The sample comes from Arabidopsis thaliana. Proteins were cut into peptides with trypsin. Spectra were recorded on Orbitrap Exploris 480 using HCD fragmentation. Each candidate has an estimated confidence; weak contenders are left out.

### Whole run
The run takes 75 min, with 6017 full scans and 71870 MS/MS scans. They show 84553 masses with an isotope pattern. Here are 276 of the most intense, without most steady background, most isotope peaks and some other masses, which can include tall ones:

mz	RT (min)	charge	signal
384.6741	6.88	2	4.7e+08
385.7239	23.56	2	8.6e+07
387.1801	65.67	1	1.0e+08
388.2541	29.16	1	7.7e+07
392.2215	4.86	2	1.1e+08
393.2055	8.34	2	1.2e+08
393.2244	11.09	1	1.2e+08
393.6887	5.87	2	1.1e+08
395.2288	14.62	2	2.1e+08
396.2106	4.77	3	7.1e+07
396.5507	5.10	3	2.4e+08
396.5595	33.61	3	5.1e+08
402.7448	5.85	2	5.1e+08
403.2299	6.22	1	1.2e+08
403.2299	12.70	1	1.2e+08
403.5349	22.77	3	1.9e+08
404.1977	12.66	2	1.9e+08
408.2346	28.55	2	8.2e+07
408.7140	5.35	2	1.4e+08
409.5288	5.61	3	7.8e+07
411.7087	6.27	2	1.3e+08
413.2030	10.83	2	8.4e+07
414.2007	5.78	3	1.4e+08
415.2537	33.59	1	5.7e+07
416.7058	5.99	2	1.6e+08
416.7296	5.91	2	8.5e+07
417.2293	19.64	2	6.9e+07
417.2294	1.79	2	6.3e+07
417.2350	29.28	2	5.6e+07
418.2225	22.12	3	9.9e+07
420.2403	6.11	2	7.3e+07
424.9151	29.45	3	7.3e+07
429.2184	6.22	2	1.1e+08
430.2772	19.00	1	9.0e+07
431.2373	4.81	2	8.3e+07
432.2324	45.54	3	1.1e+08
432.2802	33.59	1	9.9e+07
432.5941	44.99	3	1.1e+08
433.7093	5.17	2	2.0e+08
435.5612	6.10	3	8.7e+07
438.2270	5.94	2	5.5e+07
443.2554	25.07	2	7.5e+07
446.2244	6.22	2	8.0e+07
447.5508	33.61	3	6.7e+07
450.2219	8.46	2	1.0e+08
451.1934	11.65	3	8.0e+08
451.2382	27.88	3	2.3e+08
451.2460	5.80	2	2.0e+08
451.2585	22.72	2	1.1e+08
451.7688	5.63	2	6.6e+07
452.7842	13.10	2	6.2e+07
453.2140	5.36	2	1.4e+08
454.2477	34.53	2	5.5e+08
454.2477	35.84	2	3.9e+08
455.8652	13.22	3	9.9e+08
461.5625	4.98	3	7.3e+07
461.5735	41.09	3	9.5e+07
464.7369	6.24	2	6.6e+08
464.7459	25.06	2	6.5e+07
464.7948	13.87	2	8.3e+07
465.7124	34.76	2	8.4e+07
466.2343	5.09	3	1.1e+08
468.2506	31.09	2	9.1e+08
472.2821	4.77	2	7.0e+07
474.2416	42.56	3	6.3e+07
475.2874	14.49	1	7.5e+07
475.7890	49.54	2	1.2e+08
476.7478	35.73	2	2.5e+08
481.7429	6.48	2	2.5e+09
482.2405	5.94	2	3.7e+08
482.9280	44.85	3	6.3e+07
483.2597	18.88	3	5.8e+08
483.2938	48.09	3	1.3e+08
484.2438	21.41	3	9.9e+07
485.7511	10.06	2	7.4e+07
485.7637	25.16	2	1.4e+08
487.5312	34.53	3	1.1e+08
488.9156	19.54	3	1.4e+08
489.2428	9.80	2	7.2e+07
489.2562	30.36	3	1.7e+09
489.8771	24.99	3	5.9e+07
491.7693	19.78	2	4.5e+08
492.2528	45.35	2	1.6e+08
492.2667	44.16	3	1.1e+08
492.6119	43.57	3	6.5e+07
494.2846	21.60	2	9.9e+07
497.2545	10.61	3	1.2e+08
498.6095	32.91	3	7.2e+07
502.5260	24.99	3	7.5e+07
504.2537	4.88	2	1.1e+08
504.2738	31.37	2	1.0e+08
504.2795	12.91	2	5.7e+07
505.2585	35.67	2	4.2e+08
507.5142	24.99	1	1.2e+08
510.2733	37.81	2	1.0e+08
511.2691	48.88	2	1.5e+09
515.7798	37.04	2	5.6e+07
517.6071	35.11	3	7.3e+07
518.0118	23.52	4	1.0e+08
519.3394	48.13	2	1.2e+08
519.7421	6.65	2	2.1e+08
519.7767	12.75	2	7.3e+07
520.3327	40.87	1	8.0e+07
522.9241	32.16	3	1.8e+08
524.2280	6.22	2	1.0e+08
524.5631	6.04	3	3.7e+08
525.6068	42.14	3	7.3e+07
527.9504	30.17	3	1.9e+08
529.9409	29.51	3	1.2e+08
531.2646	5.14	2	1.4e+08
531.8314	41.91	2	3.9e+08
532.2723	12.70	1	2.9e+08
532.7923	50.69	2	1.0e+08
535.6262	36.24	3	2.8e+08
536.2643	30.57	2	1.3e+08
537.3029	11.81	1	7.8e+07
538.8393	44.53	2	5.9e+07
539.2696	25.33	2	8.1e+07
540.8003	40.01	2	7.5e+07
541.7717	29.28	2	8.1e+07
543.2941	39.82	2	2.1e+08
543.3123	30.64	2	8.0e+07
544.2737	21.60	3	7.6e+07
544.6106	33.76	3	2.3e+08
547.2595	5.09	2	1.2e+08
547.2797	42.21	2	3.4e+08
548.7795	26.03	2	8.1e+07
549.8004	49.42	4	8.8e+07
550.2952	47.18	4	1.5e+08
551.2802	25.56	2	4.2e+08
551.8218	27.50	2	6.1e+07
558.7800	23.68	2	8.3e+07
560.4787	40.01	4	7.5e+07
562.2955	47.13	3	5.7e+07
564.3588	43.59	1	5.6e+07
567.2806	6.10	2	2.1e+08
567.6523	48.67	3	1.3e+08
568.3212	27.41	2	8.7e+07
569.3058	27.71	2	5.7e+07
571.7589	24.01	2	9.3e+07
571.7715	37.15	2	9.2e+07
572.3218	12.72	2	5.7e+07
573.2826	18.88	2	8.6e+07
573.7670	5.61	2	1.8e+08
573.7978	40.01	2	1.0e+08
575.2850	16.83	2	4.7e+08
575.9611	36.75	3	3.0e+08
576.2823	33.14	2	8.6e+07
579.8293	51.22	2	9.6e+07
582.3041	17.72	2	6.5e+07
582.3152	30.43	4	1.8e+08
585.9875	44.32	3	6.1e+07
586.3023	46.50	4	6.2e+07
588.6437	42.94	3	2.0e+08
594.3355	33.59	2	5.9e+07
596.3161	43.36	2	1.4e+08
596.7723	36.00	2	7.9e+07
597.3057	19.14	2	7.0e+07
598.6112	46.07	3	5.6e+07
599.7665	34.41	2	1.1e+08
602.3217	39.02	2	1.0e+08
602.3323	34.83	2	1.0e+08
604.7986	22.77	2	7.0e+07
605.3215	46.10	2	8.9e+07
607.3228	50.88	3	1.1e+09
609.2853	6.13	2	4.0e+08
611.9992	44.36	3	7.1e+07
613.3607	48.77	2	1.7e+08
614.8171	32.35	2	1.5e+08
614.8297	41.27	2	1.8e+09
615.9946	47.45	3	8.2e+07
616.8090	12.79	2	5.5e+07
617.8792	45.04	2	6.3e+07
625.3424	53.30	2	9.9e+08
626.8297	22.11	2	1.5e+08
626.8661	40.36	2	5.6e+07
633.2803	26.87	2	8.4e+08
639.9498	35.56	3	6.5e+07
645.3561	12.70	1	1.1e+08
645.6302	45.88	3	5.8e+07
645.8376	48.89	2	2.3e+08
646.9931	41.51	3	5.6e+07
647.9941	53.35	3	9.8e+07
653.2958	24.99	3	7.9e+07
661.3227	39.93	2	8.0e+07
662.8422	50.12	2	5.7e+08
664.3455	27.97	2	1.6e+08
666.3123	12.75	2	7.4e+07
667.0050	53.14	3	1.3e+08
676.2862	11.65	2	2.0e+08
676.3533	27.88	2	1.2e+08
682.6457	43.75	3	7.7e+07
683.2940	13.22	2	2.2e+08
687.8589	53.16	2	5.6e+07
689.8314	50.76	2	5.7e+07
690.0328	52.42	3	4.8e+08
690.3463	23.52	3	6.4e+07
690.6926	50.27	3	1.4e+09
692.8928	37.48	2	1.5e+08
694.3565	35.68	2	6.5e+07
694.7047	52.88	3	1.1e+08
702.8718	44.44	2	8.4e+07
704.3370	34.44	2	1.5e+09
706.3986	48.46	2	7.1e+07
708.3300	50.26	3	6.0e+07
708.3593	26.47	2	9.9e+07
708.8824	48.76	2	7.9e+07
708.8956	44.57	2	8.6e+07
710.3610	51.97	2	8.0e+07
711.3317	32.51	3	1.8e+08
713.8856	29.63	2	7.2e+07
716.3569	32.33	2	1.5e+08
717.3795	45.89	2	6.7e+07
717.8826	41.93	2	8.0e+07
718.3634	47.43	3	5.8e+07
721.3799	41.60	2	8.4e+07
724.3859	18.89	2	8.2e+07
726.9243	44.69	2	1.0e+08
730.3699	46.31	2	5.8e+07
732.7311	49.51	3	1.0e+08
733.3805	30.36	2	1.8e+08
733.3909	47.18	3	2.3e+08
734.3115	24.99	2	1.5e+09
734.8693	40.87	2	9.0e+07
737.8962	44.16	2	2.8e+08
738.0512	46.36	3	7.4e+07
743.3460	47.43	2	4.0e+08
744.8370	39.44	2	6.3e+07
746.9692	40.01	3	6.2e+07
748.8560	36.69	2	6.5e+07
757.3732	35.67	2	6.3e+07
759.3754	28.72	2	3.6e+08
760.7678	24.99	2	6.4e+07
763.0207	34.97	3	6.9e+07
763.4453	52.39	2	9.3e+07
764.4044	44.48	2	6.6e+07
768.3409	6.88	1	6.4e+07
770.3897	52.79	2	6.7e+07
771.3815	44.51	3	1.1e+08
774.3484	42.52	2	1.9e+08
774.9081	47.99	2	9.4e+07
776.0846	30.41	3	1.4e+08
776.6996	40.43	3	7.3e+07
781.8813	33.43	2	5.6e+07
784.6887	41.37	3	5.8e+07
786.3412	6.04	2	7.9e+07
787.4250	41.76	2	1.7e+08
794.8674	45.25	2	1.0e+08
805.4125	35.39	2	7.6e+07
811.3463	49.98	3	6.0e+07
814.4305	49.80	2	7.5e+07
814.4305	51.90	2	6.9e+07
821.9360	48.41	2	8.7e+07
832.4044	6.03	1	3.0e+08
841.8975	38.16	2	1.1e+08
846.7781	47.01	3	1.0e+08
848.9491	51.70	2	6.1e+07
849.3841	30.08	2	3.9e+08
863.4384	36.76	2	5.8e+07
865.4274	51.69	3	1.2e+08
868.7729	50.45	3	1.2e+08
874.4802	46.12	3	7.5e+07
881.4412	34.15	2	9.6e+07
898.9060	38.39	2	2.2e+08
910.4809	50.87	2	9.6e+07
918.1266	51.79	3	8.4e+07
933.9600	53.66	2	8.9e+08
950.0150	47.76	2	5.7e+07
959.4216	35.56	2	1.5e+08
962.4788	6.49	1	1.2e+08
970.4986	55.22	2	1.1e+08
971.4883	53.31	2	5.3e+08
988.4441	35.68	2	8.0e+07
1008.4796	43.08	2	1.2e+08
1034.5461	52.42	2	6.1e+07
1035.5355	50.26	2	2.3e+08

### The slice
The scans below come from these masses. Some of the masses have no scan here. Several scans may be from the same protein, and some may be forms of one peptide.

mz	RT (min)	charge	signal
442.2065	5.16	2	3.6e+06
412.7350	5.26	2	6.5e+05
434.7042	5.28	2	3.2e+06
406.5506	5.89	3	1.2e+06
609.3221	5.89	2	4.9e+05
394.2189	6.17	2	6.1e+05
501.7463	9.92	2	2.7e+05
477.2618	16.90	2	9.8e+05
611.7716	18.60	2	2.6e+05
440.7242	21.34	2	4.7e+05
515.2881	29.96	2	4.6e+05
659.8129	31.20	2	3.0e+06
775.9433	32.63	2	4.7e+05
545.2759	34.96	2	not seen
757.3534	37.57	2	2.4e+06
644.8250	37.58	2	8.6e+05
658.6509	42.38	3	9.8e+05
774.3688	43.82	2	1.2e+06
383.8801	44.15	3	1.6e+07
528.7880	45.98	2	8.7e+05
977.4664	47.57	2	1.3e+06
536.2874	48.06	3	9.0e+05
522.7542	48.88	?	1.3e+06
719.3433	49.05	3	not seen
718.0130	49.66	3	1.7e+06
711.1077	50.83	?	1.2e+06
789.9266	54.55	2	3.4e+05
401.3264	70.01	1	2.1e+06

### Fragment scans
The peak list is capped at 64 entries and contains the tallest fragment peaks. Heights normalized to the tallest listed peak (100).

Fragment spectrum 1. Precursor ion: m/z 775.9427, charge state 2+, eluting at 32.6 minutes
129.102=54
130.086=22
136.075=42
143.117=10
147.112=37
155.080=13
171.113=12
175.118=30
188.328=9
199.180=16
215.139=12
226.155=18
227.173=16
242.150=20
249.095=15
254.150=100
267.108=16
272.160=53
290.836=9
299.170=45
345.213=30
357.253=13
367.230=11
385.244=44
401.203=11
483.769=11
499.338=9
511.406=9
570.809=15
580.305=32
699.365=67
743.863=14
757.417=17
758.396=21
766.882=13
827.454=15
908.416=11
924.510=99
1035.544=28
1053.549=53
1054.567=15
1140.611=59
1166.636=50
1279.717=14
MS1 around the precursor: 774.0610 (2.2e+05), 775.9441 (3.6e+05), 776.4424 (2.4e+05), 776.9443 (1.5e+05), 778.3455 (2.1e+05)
Candidate peptides:
- GTLLIEPKPQEPTK	99%
Protein: Xylose isomerase (XYLA, Q9FKK7)
Interpreted peaks: 254.150 [b3-H2O], 924.510 [y8], 699.365 [y6], 129.102 [y1-H2O], 272.160 [b3], 1053.549 [y9], 1166.636 [y10], 385.244 [b4], 147.112 [y1], 580.305 [int PKPQE], 345.213 [y3], 1035.544 [y9-H2O], 130.086 [y1-NH3], 226.155 [int PK], 199.180 [int LL-CO], 227.173 [int LL], 827.454 [y7], 1279.717 [y11], 215.139 [int TL], 367.230 [b4-H2O]

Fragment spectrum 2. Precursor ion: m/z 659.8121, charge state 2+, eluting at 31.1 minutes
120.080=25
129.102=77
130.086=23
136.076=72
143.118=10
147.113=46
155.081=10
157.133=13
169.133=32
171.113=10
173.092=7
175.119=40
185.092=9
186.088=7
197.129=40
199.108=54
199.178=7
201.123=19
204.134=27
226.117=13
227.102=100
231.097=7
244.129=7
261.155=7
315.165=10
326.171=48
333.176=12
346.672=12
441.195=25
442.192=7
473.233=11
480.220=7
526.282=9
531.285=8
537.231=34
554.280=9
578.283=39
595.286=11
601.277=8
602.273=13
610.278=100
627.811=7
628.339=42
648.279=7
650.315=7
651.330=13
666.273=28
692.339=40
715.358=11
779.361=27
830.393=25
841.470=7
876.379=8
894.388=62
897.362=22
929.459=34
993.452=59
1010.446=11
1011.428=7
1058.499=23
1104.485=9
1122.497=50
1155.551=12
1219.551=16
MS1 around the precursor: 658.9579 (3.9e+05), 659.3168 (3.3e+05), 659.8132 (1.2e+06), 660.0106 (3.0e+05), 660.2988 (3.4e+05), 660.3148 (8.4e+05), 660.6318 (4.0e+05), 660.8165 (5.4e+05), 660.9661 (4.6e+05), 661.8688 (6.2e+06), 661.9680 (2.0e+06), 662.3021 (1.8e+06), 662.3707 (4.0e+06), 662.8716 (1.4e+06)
Candidate peptides:
- VPEVDLEGM[Oxidation]EGK	99%
Protein: Ferredoxin-thioredoxin reductase subunit A1, chloroplastic (FTRA1, Q9FHL4)
Interpreted peaks: 610.278 [y11 2+], 227.102 [int PE], 129.102 [y1-H2O], 894.388 [y8], 993.452 [y9], 199.108 [int PE-CO], 1122.497 [y10], 326.171 [b3], 147.113 [y1], 197.129 [b2], 578.283 [y11-CH4SO 2+], 929.459 [y9-CH4SO], 537.231 [y5], 169.133 [a2], 666.273 [y6], 204.134 [y2], 779.361 [y7], 830.393 [y8-CH4SO], 441.195 [int PEVD], 130.086 [y1-NH3], 1058.499 [y10-CH4SO], 1219.551 [y11], 333.176 [y3], 1155.551 [y11-CH4SO], 715.358 [y7-CH4SO], 473.233 [y5-CH4SO], 315.165 [y3-H2O], 1104.485 [y10-H2O], 554.280 [int PEVDL], 601.277 [y11-H2O 2+], 876.379 [y8-H2O], 627.811 [precursor-CH4SO 2+]

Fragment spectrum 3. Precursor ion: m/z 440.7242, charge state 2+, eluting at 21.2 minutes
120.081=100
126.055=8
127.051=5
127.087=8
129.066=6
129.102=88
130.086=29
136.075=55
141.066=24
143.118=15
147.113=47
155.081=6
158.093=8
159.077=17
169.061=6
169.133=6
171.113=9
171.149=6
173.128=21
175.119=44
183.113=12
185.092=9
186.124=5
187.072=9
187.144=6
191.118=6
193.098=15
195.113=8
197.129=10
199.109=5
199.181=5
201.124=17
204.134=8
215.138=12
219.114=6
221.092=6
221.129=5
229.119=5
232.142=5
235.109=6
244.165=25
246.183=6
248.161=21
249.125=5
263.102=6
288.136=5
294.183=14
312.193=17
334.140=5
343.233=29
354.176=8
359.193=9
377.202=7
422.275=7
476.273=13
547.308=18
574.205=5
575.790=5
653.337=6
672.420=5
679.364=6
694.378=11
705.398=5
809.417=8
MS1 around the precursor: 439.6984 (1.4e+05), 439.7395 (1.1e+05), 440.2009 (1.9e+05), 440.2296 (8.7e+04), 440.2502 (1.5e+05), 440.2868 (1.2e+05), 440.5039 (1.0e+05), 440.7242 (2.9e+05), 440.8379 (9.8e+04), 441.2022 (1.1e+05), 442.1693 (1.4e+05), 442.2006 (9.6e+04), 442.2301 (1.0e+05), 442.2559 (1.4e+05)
Candidate peptides:
- ADFAVETK	99%
Protein: Sucrase/ferredoxin-like family protein (At3g27570, F4IWK4)
Interpreted peaks: 120.081 [imm. F], 129.102 [y1-H2O], 147.113 [y1], 130.086 [y1-NH3], 248.161 [y2], 547.308 [y5], 159.077 [a2], 476.273 [y4], 694.378 [y6], 359.193 [y3-H2O], 187.072 [b2], 377.202 [y3], 169.061 [b2-H2O], 334.140 [b3]

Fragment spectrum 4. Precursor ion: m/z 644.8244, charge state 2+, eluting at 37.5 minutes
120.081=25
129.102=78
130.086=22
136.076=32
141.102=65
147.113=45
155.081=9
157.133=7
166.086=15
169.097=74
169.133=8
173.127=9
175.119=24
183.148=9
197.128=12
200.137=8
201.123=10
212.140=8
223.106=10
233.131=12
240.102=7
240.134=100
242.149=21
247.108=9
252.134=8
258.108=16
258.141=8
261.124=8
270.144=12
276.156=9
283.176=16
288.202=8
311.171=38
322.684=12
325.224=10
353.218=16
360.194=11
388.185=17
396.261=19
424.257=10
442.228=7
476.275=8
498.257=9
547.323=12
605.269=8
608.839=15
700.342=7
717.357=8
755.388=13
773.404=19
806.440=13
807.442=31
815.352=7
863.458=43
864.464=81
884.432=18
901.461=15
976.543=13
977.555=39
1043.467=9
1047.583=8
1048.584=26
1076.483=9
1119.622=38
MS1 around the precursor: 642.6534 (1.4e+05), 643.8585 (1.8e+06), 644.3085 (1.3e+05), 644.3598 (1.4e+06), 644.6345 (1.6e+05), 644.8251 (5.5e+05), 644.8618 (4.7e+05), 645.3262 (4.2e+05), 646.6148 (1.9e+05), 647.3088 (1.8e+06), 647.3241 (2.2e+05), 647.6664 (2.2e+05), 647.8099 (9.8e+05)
Candidate peptides:
- [Gln->pyro-Glu]-QYIQEPATVEK	99%
Protein: Mitochondrial ATP synthase subunit G protein (C24_LOCUS19633, A0A5S9XWZ1)
Interpreted peaks: 129.102 [y1-H2O], 147.113 [y1], 136.076 [imm. Y], 130.086 [y1-NH3], 773.404 [y7], 884.432 [y8-NH3], 388.185 [b3], 901.461 [y8], 755.388 [y7-H2O], 322.684 [y6 2+], 360.194 [a3], 276.156 [y2], 247.108 [a2], 476.275 [y4], 442.228 [y8-H2O 2+]
Likely interfering peptide: APAALGPYSQAIK/2 at m/z 643.86, with 169.097 [b2], 240.134 [b3], 311.171 [b4], 424.257 [b5], 806.440 [y7], 863.458 [y8], 976.543 [y9], 1047.583 [y10]

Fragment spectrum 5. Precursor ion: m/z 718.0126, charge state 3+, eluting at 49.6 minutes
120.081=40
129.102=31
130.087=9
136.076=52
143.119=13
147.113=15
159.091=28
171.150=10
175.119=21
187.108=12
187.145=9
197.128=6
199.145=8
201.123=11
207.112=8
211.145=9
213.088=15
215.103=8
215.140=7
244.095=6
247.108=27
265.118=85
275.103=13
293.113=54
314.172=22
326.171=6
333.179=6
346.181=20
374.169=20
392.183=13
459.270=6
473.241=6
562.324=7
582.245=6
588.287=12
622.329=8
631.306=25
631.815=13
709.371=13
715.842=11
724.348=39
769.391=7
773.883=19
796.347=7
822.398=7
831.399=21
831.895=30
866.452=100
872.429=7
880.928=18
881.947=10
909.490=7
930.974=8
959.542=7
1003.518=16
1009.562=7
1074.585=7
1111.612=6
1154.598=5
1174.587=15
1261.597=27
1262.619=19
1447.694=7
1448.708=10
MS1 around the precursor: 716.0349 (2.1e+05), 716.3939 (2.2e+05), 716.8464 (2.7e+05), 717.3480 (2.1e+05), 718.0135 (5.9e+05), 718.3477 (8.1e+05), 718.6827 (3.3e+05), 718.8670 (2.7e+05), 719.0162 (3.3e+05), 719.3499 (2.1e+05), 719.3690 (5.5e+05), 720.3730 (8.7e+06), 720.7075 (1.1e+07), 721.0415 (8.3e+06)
Candidate peptides:
- EYVVDVWSGNHPFYLGNR	99%
Protein: Large ribosomal subunit protein bL31c (RPL31, Q9FWS4)
Interpreted peaks: 866.452 [y7], 265.118 [a2], 293.113 [b2], 136.076 [imm. Y], 120.081 [imm. F], 724.348 [y12 2+], 831.895 [y14 2+ 13C], 159.091 [imm. W], 1261.597 [y11], 631.306 [y11 2+], 314.172 [int VVD], 831.399 [y14 2+], 175.119 [y1], 346.181 [y3], 374.169 [b3-H2O], 773.883 [y13 2+], 880.928 [y15 2+], 1003.518 [y8], 1174.587 [y10], 392.183 [b3], 275.103 [b2-H2O], 187.108 [int VD-CO], 715.842 [y12-NH3 2+], 1448.708 [y12 13C], 171.150 [int VV-CO], 215.103 [int VD], 622.329 [y5], 199.145 [int VV], 1447.694 [y12], 872.429 [y15-NH3 2+], 822.398 [y14-H2O 2+], 769.391 [y6], 459.270 [y4], 473.241 [b4-H2O]

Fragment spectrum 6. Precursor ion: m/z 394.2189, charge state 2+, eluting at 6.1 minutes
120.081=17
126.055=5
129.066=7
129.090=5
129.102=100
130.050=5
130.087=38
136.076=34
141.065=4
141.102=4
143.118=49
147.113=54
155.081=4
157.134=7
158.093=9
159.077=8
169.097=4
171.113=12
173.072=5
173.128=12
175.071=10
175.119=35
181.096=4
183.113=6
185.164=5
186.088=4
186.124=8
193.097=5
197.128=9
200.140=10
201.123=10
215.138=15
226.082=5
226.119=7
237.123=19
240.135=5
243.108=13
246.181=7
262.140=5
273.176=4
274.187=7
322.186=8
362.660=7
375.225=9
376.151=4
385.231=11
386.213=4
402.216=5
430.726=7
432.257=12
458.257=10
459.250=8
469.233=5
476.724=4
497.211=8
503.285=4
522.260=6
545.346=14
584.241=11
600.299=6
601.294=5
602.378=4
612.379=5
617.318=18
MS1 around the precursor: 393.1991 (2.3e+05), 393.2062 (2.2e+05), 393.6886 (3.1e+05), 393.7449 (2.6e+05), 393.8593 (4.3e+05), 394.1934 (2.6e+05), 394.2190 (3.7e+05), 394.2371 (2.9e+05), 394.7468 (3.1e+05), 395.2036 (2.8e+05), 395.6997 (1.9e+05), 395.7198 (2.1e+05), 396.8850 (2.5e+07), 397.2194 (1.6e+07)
Candidate peptides:
- AVNQLDK	95%
Protein: Enhancer of mRNA-decapping protein 4 (VCS, Q9LTT8)
Interpreted peaks: 129.102 [y1-H2O], 147.113 [y1], 143.118 [a2], 130.087 [y1-NH3], 617.318 [y5], 171.113 [b2], 375.225 [y3], 600.299 [y5-NH3], 262.140 [y2], 503.285 [y4]

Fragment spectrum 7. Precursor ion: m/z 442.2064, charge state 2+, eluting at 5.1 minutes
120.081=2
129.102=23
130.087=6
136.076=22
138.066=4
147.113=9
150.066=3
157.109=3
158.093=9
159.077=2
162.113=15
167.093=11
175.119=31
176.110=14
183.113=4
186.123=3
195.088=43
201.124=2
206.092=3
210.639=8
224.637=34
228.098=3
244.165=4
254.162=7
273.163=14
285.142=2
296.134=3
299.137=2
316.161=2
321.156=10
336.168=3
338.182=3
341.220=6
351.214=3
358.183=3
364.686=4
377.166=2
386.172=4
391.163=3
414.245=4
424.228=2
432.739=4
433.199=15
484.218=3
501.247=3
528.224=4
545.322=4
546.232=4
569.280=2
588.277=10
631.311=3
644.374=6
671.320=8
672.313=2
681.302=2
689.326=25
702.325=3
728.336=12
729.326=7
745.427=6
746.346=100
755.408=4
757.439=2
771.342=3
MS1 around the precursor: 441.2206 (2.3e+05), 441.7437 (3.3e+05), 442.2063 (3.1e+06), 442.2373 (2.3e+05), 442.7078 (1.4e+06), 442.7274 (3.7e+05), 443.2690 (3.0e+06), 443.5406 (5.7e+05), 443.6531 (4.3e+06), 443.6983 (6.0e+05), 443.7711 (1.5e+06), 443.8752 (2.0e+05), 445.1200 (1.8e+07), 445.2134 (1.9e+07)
Candidate peptides:
- HGTSYYR	99%
Protein: Mitochondrial ATP synthase subunit G protein (C24_LOCUS19633, A0A5S9XWZ1)
Interpreted peaks: 746.346 [y6], 195.088 [b2], 175.119 [y1], 689.326 [y5], 136.076 [imm. Y], 433.199 [precursor-H2O 2+], 728.336 [y6-H2O], 167.093 [a2], 588.277 [y4], 321.156 [y2-NH3], 158.093 [y1-NH3], 671.320 [y5-H2O], 729.326 [y6-NH3], 528.224 [b5-H2O], 546.232 [b5], 484.218 [y3-NH3], 157.109 [y1-H2O], 296.134 [b3], 501.247 [y3], 338.182 [y2], 159.077 [int GT]

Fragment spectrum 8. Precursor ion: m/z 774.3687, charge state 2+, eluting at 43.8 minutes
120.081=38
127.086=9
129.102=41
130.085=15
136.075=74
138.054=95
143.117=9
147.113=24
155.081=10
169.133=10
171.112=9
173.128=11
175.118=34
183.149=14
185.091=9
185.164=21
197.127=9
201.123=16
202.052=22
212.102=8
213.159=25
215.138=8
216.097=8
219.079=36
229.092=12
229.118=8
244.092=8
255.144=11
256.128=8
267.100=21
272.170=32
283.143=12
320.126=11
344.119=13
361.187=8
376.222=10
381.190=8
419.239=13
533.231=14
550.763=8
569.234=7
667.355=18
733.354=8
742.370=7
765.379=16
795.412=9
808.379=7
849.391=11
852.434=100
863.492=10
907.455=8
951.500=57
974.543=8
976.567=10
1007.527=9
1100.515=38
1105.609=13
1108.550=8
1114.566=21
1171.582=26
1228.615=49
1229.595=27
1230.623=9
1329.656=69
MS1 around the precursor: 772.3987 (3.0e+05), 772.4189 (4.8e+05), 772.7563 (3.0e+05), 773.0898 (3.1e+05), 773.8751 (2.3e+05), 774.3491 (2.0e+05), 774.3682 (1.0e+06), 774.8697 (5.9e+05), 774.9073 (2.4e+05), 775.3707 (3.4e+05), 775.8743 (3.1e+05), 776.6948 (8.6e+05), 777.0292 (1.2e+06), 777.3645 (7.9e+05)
Candidate peptides:
- AM[Oxidation]TGGYVGQTFFPR	99%
Protein: NEDD8-conjugating enzyme Ubc12 (RCE1, Q9SDY5)
Interpreted peaks: 852.434 [y7], 136.075 [imm. Y], 1329.656 [y12], 951.500 [y8], 1228.615 [y11], 120.081 [imm. F], 219.079 [b2], 175.118 [y1], 272.170 [y2], 1171.582 [y10], 1114.566 [y9], 667.355 [y5], 533.231 [b6-CH4SO], 419.239 [y3], 320.126 [b3], 255.144 [y2-NH3], 155.081 [b2-CH4SO], 795.412 [y6], 216.097 [int TGG], 256.128 [b3-CH4SO], 742.370 [precursor-CH4SO 2+]

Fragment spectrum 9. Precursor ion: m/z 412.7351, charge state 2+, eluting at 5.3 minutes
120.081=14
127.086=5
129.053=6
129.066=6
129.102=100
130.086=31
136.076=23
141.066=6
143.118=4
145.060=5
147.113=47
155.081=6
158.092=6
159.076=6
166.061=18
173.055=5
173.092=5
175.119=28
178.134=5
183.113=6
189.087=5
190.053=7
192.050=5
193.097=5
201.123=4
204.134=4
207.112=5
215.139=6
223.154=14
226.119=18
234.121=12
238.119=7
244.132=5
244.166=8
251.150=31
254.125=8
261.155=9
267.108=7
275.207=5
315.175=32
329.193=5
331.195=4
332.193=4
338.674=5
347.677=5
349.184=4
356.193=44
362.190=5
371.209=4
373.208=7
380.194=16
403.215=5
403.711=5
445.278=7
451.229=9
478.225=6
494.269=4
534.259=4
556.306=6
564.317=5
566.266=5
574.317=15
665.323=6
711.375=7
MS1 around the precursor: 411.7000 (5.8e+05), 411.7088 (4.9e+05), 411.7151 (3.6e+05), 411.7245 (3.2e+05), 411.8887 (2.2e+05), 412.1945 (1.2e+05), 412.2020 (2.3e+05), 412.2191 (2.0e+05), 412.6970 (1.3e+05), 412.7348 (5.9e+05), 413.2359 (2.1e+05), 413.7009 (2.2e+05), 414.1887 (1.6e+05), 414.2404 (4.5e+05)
Candidate peptides:
- LHELANK	99%
Protein: Proteasome subunit beta type-5-A (PBE1, O23717) (or a close relative)
Interpreted peaks: 129.102 [y1-H2O], 147.113 [y1], 356.193 [y6 2+], 251.150 [b2], 130.086 [y1-NH3], 380.194 [b3], 574.317 [y5], 223.154 [a2], 261.155 [y2], 451.229 [int HELA], 445.278 [y4], 711.375 [y6], 556.306 [y5-H2O], 244.132 [y2-NH3], 347.677 [y6-NH3 2+], 564.317 [b5], 332.193 [y3]

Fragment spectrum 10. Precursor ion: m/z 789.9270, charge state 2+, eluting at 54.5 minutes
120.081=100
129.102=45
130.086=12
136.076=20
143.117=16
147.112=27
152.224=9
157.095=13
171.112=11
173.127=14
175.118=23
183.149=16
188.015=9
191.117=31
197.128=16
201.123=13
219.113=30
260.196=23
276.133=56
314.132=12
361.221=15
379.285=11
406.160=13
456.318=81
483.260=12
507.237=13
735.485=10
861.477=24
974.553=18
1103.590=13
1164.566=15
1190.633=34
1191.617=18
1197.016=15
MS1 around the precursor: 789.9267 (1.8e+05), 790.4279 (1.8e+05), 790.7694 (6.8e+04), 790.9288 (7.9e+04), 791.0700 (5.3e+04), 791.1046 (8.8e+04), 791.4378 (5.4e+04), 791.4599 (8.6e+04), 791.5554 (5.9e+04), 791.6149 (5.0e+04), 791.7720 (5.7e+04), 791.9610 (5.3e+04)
Candidate peptides:
- FAGLSEIM[Dioxidation]EIPVLK	85%
- something unlisted	15%
Protein: Large ribosomal subunit protein bL31c (RPL31, Q9FWS4)
Interpreted peaks: 120.081 [imm. F], 456.318 [y4], 276.133 [b3], 129.102 [y1-H2O], 1190.633 [y10], 191.117 [a2], 219.113 [b2], 147.112 [y1], 861.477 [y7], 260.196 [y2], 974.553 [y8], 197.128 [int PV], 143.117 [int GL-CO], 173.127 [int LS-CO], 406.160 [int EIM[Dioxidation]], 201.123 [int LS], 1103.590 [y9], 130.086 [y1-NH3], 171.112 [int GL]

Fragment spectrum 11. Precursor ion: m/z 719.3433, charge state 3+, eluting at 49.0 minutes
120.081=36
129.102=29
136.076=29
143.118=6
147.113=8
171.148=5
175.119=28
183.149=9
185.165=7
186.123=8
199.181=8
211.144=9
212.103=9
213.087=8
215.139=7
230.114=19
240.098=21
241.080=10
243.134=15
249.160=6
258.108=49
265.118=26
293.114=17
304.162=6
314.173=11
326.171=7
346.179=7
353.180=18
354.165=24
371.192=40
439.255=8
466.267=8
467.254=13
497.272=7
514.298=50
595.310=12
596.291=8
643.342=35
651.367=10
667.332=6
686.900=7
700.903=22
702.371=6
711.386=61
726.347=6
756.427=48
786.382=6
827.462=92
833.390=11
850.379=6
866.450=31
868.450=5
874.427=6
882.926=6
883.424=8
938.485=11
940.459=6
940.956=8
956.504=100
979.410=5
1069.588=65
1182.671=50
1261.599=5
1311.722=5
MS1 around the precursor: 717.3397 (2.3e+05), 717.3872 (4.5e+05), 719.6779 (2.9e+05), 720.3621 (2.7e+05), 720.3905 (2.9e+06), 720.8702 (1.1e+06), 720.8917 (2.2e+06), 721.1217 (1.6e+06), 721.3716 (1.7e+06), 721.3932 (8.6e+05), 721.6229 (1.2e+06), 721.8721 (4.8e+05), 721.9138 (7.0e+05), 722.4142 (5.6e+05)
Candidate peptides:
- EYVVDVW[Trp->Kynurenin]SGNHPFYLGNR	40%
- something unlisted	60%
Protein: Large ribosomal subunit protein bL31c (RPL31, Q9FWS4), if the peptide is right
Interpreted peaks: 120.081 [imm. F], 866.450 [y7], 136.076 [imm. Y], 175.119 [y1], 265.118 [a2], 293.114 [b2], 833.390 [y14 2+], 883.424 [y15 2+ 13C], 346.179 [y3], 882.926 [y15 2+], 726.347 [y12 2+], 1261.599 [y11]

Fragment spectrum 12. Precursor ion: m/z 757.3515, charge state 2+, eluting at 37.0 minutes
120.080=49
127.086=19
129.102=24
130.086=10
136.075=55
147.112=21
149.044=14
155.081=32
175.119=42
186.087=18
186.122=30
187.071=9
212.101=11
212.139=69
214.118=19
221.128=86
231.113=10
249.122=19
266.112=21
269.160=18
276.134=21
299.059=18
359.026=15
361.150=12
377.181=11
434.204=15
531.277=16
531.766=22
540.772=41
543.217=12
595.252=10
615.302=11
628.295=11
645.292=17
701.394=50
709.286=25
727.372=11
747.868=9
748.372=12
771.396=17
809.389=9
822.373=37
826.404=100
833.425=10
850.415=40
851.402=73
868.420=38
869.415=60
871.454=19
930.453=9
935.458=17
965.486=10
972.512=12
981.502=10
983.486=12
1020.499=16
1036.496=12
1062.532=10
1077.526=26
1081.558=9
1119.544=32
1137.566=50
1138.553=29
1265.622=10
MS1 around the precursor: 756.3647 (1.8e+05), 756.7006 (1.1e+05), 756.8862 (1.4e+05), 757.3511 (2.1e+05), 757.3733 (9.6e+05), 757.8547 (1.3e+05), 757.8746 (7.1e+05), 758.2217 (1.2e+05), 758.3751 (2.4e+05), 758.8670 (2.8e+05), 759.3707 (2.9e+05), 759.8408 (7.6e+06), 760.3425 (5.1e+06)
Candidate peptides:
- EGYQTLLNTDM[Oxidation]GR	90%
Protein: Xylose isomerase (XYLA, Q9FKK7)
Interpreted peaks: 136.075 [imm. Y], 175.119 [y1], 822.373 [y7], 709.286 [y6], 935.458 [y8], 645.292 [y6-CH4SO], 1020.499 [b9], 972.512 [y9-CH4SO], 1036.496 [y9], 595.252 [y5], 187.071 [b2]

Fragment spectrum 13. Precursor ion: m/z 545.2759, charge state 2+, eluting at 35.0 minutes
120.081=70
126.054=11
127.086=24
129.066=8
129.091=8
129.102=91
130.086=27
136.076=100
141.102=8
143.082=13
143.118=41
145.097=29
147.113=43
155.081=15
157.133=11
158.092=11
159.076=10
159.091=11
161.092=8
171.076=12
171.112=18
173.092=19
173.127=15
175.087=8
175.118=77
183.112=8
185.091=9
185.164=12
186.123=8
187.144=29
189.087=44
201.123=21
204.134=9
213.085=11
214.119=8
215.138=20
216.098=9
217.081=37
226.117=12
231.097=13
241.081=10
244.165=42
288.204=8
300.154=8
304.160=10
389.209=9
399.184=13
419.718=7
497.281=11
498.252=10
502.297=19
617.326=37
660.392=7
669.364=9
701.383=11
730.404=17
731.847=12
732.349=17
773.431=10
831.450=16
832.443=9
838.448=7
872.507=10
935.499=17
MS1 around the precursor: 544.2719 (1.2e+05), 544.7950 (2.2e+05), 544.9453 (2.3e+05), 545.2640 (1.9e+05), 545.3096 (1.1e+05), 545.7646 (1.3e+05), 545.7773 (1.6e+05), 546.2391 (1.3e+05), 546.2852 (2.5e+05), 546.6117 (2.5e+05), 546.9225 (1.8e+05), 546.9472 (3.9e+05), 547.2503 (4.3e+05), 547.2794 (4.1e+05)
Candidate peptides:
- EETLDLVDR	99%
Protein: Probable transmembrane GTPase FZO-like, chloroplastic (FZL, Q1KPV0)
Interpreted peaks: 175.118 [y1], 617.326 [y5], 502.297 [y4], 730.404 [y6], 831.450 [y7], 231.097 [a2], 158.092 [y1-NH3], 241.081 [b2-H2O], 389.209 [y3], 300.154 [y5-H2O 2+]

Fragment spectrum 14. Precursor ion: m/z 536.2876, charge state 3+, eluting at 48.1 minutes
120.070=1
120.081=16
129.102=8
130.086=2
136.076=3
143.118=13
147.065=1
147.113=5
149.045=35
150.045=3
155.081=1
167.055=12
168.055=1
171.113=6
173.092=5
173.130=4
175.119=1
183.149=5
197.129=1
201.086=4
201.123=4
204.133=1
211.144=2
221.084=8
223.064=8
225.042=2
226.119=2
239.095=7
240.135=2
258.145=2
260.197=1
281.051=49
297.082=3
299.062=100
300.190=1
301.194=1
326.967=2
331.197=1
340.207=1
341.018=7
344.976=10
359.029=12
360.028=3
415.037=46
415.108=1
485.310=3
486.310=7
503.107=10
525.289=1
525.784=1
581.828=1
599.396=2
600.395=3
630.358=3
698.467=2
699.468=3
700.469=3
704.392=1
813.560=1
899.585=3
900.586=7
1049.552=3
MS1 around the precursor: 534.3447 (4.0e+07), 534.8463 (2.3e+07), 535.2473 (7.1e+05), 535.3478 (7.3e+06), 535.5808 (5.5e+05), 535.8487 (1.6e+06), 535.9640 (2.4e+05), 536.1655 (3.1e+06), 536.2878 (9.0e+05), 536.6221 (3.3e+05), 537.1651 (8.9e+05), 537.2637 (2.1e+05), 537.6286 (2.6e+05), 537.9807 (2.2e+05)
Candidate peptides:
- AEFPIFDKIEVNGK	90%
Protein: Probable glutathione peroxidase 3, mitochondrial (GPX3, O22850)
Interpreted peaks: 120.081 [imm. F], 129.102 [y1-H2O], 147.113 [y1], 173.092 [a2], 201.086 [b2], 630.358 [y11 2+], 1049.552 [y9], 130.086 [y1-NH3], 204.133 [y2], 525.289 [y9 2+], 581.828 [y10 2+]

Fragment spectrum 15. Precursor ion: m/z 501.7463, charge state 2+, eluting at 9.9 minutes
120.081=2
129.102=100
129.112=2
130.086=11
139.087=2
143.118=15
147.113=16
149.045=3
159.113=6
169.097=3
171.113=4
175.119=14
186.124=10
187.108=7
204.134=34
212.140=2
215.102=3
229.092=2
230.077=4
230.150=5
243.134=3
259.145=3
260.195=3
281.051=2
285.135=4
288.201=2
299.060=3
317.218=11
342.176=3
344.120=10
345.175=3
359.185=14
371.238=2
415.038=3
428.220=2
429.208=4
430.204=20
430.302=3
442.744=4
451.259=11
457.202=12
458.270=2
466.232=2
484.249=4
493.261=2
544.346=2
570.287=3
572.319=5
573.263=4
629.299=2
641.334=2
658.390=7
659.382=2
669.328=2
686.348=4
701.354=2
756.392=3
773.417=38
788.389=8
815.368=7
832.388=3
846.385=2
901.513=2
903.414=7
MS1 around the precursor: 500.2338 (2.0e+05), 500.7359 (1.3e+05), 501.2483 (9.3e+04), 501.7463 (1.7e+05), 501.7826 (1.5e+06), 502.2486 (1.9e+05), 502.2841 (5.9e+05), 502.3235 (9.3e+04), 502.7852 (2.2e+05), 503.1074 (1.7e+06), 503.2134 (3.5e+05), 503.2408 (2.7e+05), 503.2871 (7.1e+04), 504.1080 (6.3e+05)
Candidate peptides:
- VDSENSPVR	90%
Protein: Amine oxidase (T4C9.130, Q9STI2)
Interpreted peaks: 175.119 [y1], 788.389 [y7], 187.108 [a2], 903.414 [y8], 572.319 [y5], 342.176 [y6-H2O 2+], 215.102 [b2], 701.354 [y6], 129.112 [imm. R], 371.238 [y3], 458.270 [y4]

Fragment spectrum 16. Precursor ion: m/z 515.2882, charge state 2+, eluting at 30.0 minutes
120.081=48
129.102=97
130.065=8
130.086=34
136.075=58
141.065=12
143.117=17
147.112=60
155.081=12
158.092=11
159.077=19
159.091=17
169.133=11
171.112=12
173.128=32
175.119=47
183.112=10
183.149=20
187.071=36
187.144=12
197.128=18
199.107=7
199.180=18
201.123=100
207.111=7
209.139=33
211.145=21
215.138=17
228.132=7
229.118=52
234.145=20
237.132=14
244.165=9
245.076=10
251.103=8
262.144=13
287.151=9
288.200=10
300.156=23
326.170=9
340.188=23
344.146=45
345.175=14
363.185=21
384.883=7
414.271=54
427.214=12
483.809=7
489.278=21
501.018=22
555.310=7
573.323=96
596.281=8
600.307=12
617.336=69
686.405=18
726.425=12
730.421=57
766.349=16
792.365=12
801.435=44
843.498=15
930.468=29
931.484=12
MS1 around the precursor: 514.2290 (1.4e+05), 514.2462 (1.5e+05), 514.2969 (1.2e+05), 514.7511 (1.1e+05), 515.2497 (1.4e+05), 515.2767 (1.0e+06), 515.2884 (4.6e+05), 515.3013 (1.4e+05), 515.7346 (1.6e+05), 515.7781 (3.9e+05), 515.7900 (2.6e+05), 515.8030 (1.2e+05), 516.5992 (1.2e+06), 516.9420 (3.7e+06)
Candidate peptides:
- GEIIQNLSR	98%
Protein: Sucrase/ferredoxin-like family protein (At3g27570, F4IWK4)
Interpreted peaks: 617.336 [y5], 730.421 [y6], 175.119 [y1], 187.071 [b2], 300.156 [b3], 489.278 [y4], 159.077 [a2], 843.498 [y7], 600.307 [y5-NH3], 158.092 [y1-NH3]
Likely interfering peptide: VEDLPIESK/2 at m/z 515.28, with 147.112 [y1], 229.118 [b2], 234.145 [y2], 344.146 [b3], 363.185 [y3], 573.323 [y5], 686.405 [y6], 801.435 [y7]

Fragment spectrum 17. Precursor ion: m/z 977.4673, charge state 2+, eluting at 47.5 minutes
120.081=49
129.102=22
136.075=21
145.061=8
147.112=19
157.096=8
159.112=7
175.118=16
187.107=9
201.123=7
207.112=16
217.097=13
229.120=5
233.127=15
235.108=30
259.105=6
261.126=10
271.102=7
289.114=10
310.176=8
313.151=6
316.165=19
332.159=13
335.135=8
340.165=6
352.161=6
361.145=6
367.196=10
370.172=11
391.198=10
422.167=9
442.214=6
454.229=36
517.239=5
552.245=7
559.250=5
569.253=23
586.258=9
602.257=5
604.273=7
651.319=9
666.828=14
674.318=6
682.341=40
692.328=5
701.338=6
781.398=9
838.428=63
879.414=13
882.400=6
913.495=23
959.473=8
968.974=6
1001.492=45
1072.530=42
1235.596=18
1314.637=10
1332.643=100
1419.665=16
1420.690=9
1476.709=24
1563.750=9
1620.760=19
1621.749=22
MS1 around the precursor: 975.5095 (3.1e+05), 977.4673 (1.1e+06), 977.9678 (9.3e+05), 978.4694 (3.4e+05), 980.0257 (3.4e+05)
Candidate peptides:
- FSVGSGSPYAYGVLDSGYK	99%
Protein: Proteasome subunit beta type-5-A (PBE1, O23717) (or a close relative)
Interpreted peaks: 1332.643 [y12], 838.428 [y8], 120.081 [imm. F], 1001.492 [y9], 1072.530 [y10], 682.341 [y6], 454.229 [y4], 235.108 [b2], 1476.709 [y14], 569.253 [y5], 1621.749 [y16 13C], 129.102 [y1-H2O], 136.075 [imm. Y], 316.165 [b3-H2O], 1620.760 [y16], 147.112 [y1], 1235.596 [y11], 207.112 [a2], 1419.665 [y13], 233.127 [int PY-CO], 666.828 [y12 2+], 332.159 [int PYA], 217.097 [b2-H2O], 367.196 [y3], 1314.637 [y12-H2O], 289.114 [int GSGS], 391.198 [b4], 261.126 [int PY], 781.398 [y7], 1563.750 [y15], 187.107 [int SV], 145.061 [int GS], 157.096 [int VG], 310.176 [y2], 159.112 [int SV-CO], 604.273 [b7-H2O], 201.123 [int LD-CO], 552.245 [int PYAYG], 882.400 [b9], 229.120 [int LD], 517.239 [b6-H2O]

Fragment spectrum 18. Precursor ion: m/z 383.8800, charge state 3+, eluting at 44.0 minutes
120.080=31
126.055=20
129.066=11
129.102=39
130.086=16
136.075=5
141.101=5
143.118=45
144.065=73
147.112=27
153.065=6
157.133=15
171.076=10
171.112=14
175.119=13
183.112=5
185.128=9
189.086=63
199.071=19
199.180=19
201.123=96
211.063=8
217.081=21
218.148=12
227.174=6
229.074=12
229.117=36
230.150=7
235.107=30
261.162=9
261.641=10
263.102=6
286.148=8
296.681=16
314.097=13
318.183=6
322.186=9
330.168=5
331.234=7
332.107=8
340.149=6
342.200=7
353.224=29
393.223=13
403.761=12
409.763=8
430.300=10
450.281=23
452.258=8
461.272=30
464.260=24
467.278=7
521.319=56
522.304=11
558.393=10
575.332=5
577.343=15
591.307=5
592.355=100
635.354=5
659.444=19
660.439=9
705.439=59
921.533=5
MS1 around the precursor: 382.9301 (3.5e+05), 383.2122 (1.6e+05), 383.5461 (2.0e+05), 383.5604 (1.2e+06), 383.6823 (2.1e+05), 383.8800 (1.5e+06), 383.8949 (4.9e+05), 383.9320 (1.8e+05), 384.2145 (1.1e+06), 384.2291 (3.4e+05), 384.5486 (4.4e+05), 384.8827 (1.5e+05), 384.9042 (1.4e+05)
Candidate peptides: unknown

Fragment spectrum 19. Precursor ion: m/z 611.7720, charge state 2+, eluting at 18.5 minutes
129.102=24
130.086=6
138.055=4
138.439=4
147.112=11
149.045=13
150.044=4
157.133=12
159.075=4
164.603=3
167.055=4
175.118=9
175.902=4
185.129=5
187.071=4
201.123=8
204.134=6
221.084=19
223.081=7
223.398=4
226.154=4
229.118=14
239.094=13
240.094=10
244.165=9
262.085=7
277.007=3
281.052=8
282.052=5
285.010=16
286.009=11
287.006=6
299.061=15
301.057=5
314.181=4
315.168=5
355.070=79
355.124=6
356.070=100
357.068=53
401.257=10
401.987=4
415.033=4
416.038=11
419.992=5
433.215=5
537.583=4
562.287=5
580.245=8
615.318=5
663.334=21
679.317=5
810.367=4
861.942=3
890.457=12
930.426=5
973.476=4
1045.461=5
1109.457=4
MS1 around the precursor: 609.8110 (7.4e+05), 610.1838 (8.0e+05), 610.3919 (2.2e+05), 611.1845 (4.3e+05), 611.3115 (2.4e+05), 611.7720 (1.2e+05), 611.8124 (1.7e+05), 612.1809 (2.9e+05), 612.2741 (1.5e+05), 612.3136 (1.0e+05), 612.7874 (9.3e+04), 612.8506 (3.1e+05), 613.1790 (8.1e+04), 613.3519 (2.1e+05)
Candidate peptides:
- LDADEVM[Oxidation]SGNR	90%
Protein: Probable transmembrane GTPase FZO-like, chloroplastic (FZL, Q1KPV0)
Interpreted peaks: 229.118 [b2], 175.118 [y1], 580.245 [y5], 201.123 [a2], 930.426 [y9-CH4SO], 679.317 [y6], 433.215 [y4], 615.318 [y6-CH4SO], 1109.457 [y10]

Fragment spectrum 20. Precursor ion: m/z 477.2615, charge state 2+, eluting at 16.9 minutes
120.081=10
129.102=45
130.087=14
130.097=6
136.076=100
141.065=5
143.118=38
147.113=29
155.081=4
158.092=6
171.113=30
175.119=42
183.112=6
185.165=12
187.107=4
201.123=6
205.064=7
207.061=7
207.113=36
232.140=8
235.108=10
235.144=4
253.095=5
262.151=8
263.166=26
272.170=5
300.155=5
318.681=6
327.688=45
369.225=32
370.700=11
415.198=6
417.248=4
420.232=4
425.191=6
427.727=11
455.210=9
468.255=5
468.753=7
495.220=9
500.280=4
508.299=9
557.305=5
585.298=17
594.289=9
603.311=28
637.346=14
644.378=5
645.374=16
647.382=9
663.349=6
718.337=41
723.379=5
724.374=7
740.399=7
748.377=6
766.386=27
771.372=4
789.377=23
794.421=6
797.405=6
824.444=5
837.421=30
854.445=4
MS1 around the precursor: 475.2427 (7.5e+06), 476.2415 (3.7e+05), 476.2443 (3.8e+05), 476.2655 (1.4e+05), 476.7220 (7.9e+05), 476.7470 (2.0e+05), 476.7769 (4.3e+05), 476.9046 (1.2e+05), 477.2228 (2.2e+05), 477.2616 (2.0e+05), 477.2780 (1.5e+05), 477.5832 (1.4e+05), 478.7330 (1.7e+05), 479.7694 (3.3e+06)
Candidate peptides:
- VAEERPPR	99%
Protein: 31 kDa ribonucleoprotein, chloroplastic (CP31A, Q04836)
Interpreted peaks: 327.688 [y5 2+], 175.119 [y1], 143.118 [a2], 369.225 [y3], 837.421 [y7-NH3], 171.113 [b2], 766.386 [y6-NH3], 263.166 [y4 2+], 585.298 [b5], 637.346 [y5-NH3], 427.727 [y7 2+], 508.299 [y4-NH3], 468.753 [precursor-NH3 2+], 318.681 [y5-H2O 2+], 158.092 [y1-NH3], 557.305 [a5], 300.155 [b3], 468.255 [precursor-H2O 2+], 272.170 [y2], 854.445 [y7]

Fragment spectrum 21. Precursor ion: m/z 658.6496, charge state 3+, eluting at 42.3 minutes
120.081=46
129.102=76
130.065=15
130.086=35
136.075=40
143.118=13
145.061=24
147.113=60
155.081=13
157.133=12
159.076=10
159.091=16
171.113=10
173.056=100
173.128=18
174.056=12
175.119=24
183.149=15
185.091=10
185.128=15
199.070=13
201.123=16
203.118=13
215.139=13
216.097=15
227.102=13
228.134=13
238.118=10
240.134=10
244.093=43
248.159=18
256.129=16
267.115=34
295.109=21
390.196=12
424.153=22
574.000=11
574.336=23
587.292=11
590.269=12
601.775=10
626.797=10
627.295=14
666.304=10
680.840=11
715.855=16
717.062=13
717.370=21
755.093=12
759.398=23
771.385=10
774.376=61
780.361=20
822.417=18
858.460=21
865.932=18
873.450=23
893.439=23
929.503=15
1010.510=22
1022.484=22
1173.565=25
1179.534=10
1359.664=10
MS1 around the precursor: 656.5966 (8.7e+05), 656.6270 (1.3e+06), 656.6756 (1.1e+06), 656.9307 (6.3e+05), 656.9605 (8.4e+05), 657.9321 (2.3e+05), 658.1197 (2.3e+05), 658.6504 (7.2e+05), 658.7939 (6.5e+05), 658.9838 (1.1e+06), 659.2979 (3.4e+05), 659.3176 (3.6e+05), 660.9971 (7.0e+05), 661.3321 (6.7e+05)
Candidate peptides:
- DGASGGVASVYHVGPEGWTK	99%
Protein: Proteasome subunit beta type-5-A (PBE1, O23717)
Interpreted peaks: 173.056 [b2], 129.102 [y1-H2O], 774.376 [y7], 147.113 [y1], 244.093 [b3], 136.075 [imm. Y], 130.086 [y1-NH3], 1173.565 [y10], 145.061 [a2], 873.450 [y8], 1010.510 [y9], 717.370 [y6], 248.159 [y2], 822.417 [y16 2+], 865.932 [y17 2+], 715.855 [y13 2+], 159.091 [imm. W], 216.097 [a3], 143.118 [int VA-CO], 227.102 [int PE], 228.134 [int GVA], 155.081 [int GP], 587.292 [y10 2+], 171.113 [int VA], 159.076 [int AS], 1359.664 [y12]
Likely interfering peptide: M[Oxidation]FEINFENEK/2 at m/z 658.79, with 295.109 [b2], 390.196 [y3], 424.153 [b3], 893.439 [y7], 1022.484 [y8]

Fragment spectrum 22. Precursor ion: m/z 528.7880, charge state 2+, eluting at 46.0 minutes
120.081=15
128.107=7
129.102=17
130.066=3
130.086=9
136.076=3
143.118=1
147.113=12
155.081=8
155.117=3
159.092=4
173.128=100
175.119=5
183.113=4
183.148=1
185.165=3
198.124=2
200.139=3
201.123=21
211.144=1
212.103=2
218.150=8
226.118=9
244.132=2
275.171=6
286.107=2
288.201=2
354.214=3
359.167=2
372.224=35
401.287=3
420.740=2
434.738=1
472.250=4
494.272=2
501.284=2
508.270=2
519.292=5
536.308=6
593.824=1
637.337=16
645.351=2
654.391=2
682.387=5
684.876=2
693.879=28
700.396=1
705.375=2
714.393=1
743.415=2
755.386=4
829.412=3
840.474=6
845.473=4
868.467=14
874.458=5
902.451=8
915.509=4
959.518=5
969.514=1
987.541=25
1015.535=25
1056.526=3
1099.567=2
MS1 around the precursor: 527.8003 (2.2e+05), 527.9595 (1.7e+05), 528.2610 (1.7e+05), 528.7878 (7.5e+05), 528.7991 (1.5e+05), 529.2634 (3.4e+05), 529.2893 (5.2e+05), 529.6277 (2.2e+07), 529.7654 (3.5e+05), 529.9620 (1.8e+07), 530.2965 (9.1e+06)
Candidate peptides:
- PNDLTDLIR	60%
- something unlisted	40%
Interpreted peaks: 175.119 [y1], 959.518 [y8], 845.473 [y7], 401.287 [y3], 212.103 [b2], 288.201 [y2]

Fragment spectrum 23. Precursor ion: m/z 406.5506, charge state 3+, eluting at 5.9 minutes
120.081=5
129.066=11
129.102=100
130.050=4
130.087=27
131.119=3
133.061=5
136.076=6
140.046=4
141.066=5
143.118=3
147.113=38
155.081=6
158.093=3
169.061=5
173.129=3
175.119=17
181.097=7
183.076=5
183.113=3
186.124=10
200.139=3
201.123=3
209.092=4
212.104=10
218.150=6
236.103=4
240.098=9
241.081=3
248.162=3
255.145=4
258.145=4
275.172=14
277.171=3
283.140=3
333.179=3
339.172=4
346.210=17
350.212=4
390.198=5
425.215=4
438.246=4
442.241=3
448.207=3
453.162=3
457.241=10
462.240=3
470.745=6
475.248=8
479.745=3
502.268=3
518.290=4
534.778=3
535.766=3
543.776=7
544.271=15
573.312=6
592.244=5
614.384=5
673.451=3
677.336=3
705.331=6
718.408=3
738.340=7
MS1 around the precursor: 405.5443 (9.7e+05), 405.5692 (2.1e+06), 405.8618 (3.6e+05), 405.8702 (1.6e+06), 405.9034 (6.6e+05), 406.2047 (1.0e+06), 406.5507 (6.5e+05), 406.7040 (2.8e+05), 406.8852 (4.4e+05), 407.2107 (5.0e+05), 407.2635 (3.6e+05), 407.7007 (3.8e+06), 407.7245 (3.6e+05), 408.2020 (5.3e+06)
Candidate peptides:
- IQEETVKNEK	90%
Protein: Enhancer of mRNA-decapping protein 4 (VCS, Q9LTT8)
Interpreted peaks: 129.102 [y1-H2O], 147.113 [y1], 130.087 [y1-NH3], 544.271 [y9-NH3 2+], 543.776 [y9-H2O 2+], 390.198 [y3], 518.290 [y4], 258.145 [y2-H2O], 718.408 [y6], 479.745 [y8-H2O 2+]

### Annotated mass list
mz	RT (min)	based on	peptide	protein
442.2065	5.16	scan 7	HGTSYYR	Mitochondrial ATP synthase subunit G protein (A0A5S9XWZ1)
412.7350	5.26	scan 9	LHELANK	PBE1 (or a close relative)
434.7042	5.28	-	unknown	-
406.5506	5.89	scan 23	IQEETVKNEK	VCS
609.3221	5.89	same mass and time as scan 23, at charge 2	IQEETVKNEK	VCS
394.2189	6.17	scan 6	AVNQLDK	VCS
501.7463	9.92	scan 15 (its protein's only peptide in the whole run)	VDSENSPVR	T4C9.130 (rests on one peptide)
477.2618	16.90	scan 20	VAEERPPR	CP31A
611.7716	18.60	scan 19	LDADEVM[Oxidation]SGNR	FZL
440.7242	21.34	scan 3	ADFAVETK	Sucrase/ferredoxin-like family protein (F4IWK4)
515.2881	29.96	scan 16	GEIIQNLSR	Sucrase/ferredoxin-like family protein (F4IWK4)
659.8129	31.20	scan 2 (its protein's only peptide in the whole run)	VPEVDLEGM[Oxidation]EGK	FTRA1 (rests on one peptide)
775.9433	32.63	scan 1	GTLLIEPKPQEPTK	XYLA
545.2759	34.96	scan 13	EETLDLVDR	FZL
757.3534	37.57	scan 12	EGYQTLLNTDM[Oxidation]GR	XYLA
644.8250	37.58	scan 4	[Gln->pyro-Glu]-QYIQEPATVEK	Mitochondrial ATP synthase subunit G protein (A0A5S9XWZ1)
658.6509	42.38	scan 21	DGASGGVASVYHVGPEGWTK	PBE1
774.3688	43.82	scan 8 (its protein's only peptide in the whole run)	AM[Oxidation]TGGYVGQTFFPR	RCE1 (rests on one peptide)
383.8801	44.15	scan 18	unknown	-
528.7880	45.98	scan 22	PNDLTDLIR (uncertain)	-
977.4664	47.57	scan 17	FSVGSGSPYAYGVLDSGYK	PBE1 (or a close relative)
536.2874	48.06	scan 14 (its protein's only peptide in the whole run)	AEFPIFDKIEVNGK	GPX3 (rests on one peptide)
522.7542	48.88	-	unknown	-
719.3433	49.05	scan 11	EYVVDVW[Trp->Kynurenin]SGNHPFYLGNR (only a guess)	RPL31, if the peptide is right
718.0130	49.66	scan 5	EYVVDVWSGNHPFYLGNR	RPL31
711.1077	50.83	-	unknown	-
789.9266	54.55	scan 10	FAGLSEIM[Dioxidation]EIPVLK	RPL31
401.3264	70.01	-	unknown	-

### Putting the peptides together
- Scans 1 and 12: 2 peptides of Xylose isomerase (XYLA, Q9FKK7). These scans cover residues 233-245 and 268-281 of its 477 residues.
- Scans 3 and 16: 2 peptides of Sucrase/ferredoxin-like family protein (At3g27570, F4IWK4). These scans cover residues 114-121 and 267-275 of its 379 residues.
- Scans 4 and 7: 2 peptides of Mitochondrial ATP synthase subunit G protein (C24_LOCUS19633, A0A5S9XWZ1). These scans cover residues 41-47 and 55-65 of its 141 residues.
- Scans 5 and 10: 2 peptides of Large ribosomal subunit protein bL31c (RPL31, Q9FWS4). These scans cover residues 79-96 and 113-126 of its 144 residues. Scan 11 may belong here too.
- Scans 6 and 23: 2 peptides of Enhancer of mRNA-decapping protein 4 (VCS, Q9LTT8). These scans cover residues 981-990 and 1058-1064 of its 1344 residues.
- Scans 9, 17 and 21: 3 peptides of Proteasome subunit beta type-5-A (PBE1, O23717). These scans cover residues 122-128, 183-201 and 224-243 of its 274 residues. 2 of the peptides could also come from a close relative.
- Scans 13 and 19: 2 peptides of Probable transmembrane GTPase FZO-like, chloroplastic (FZL, Q1KPV0). These scans cover residues 85-104 of its 912 residues.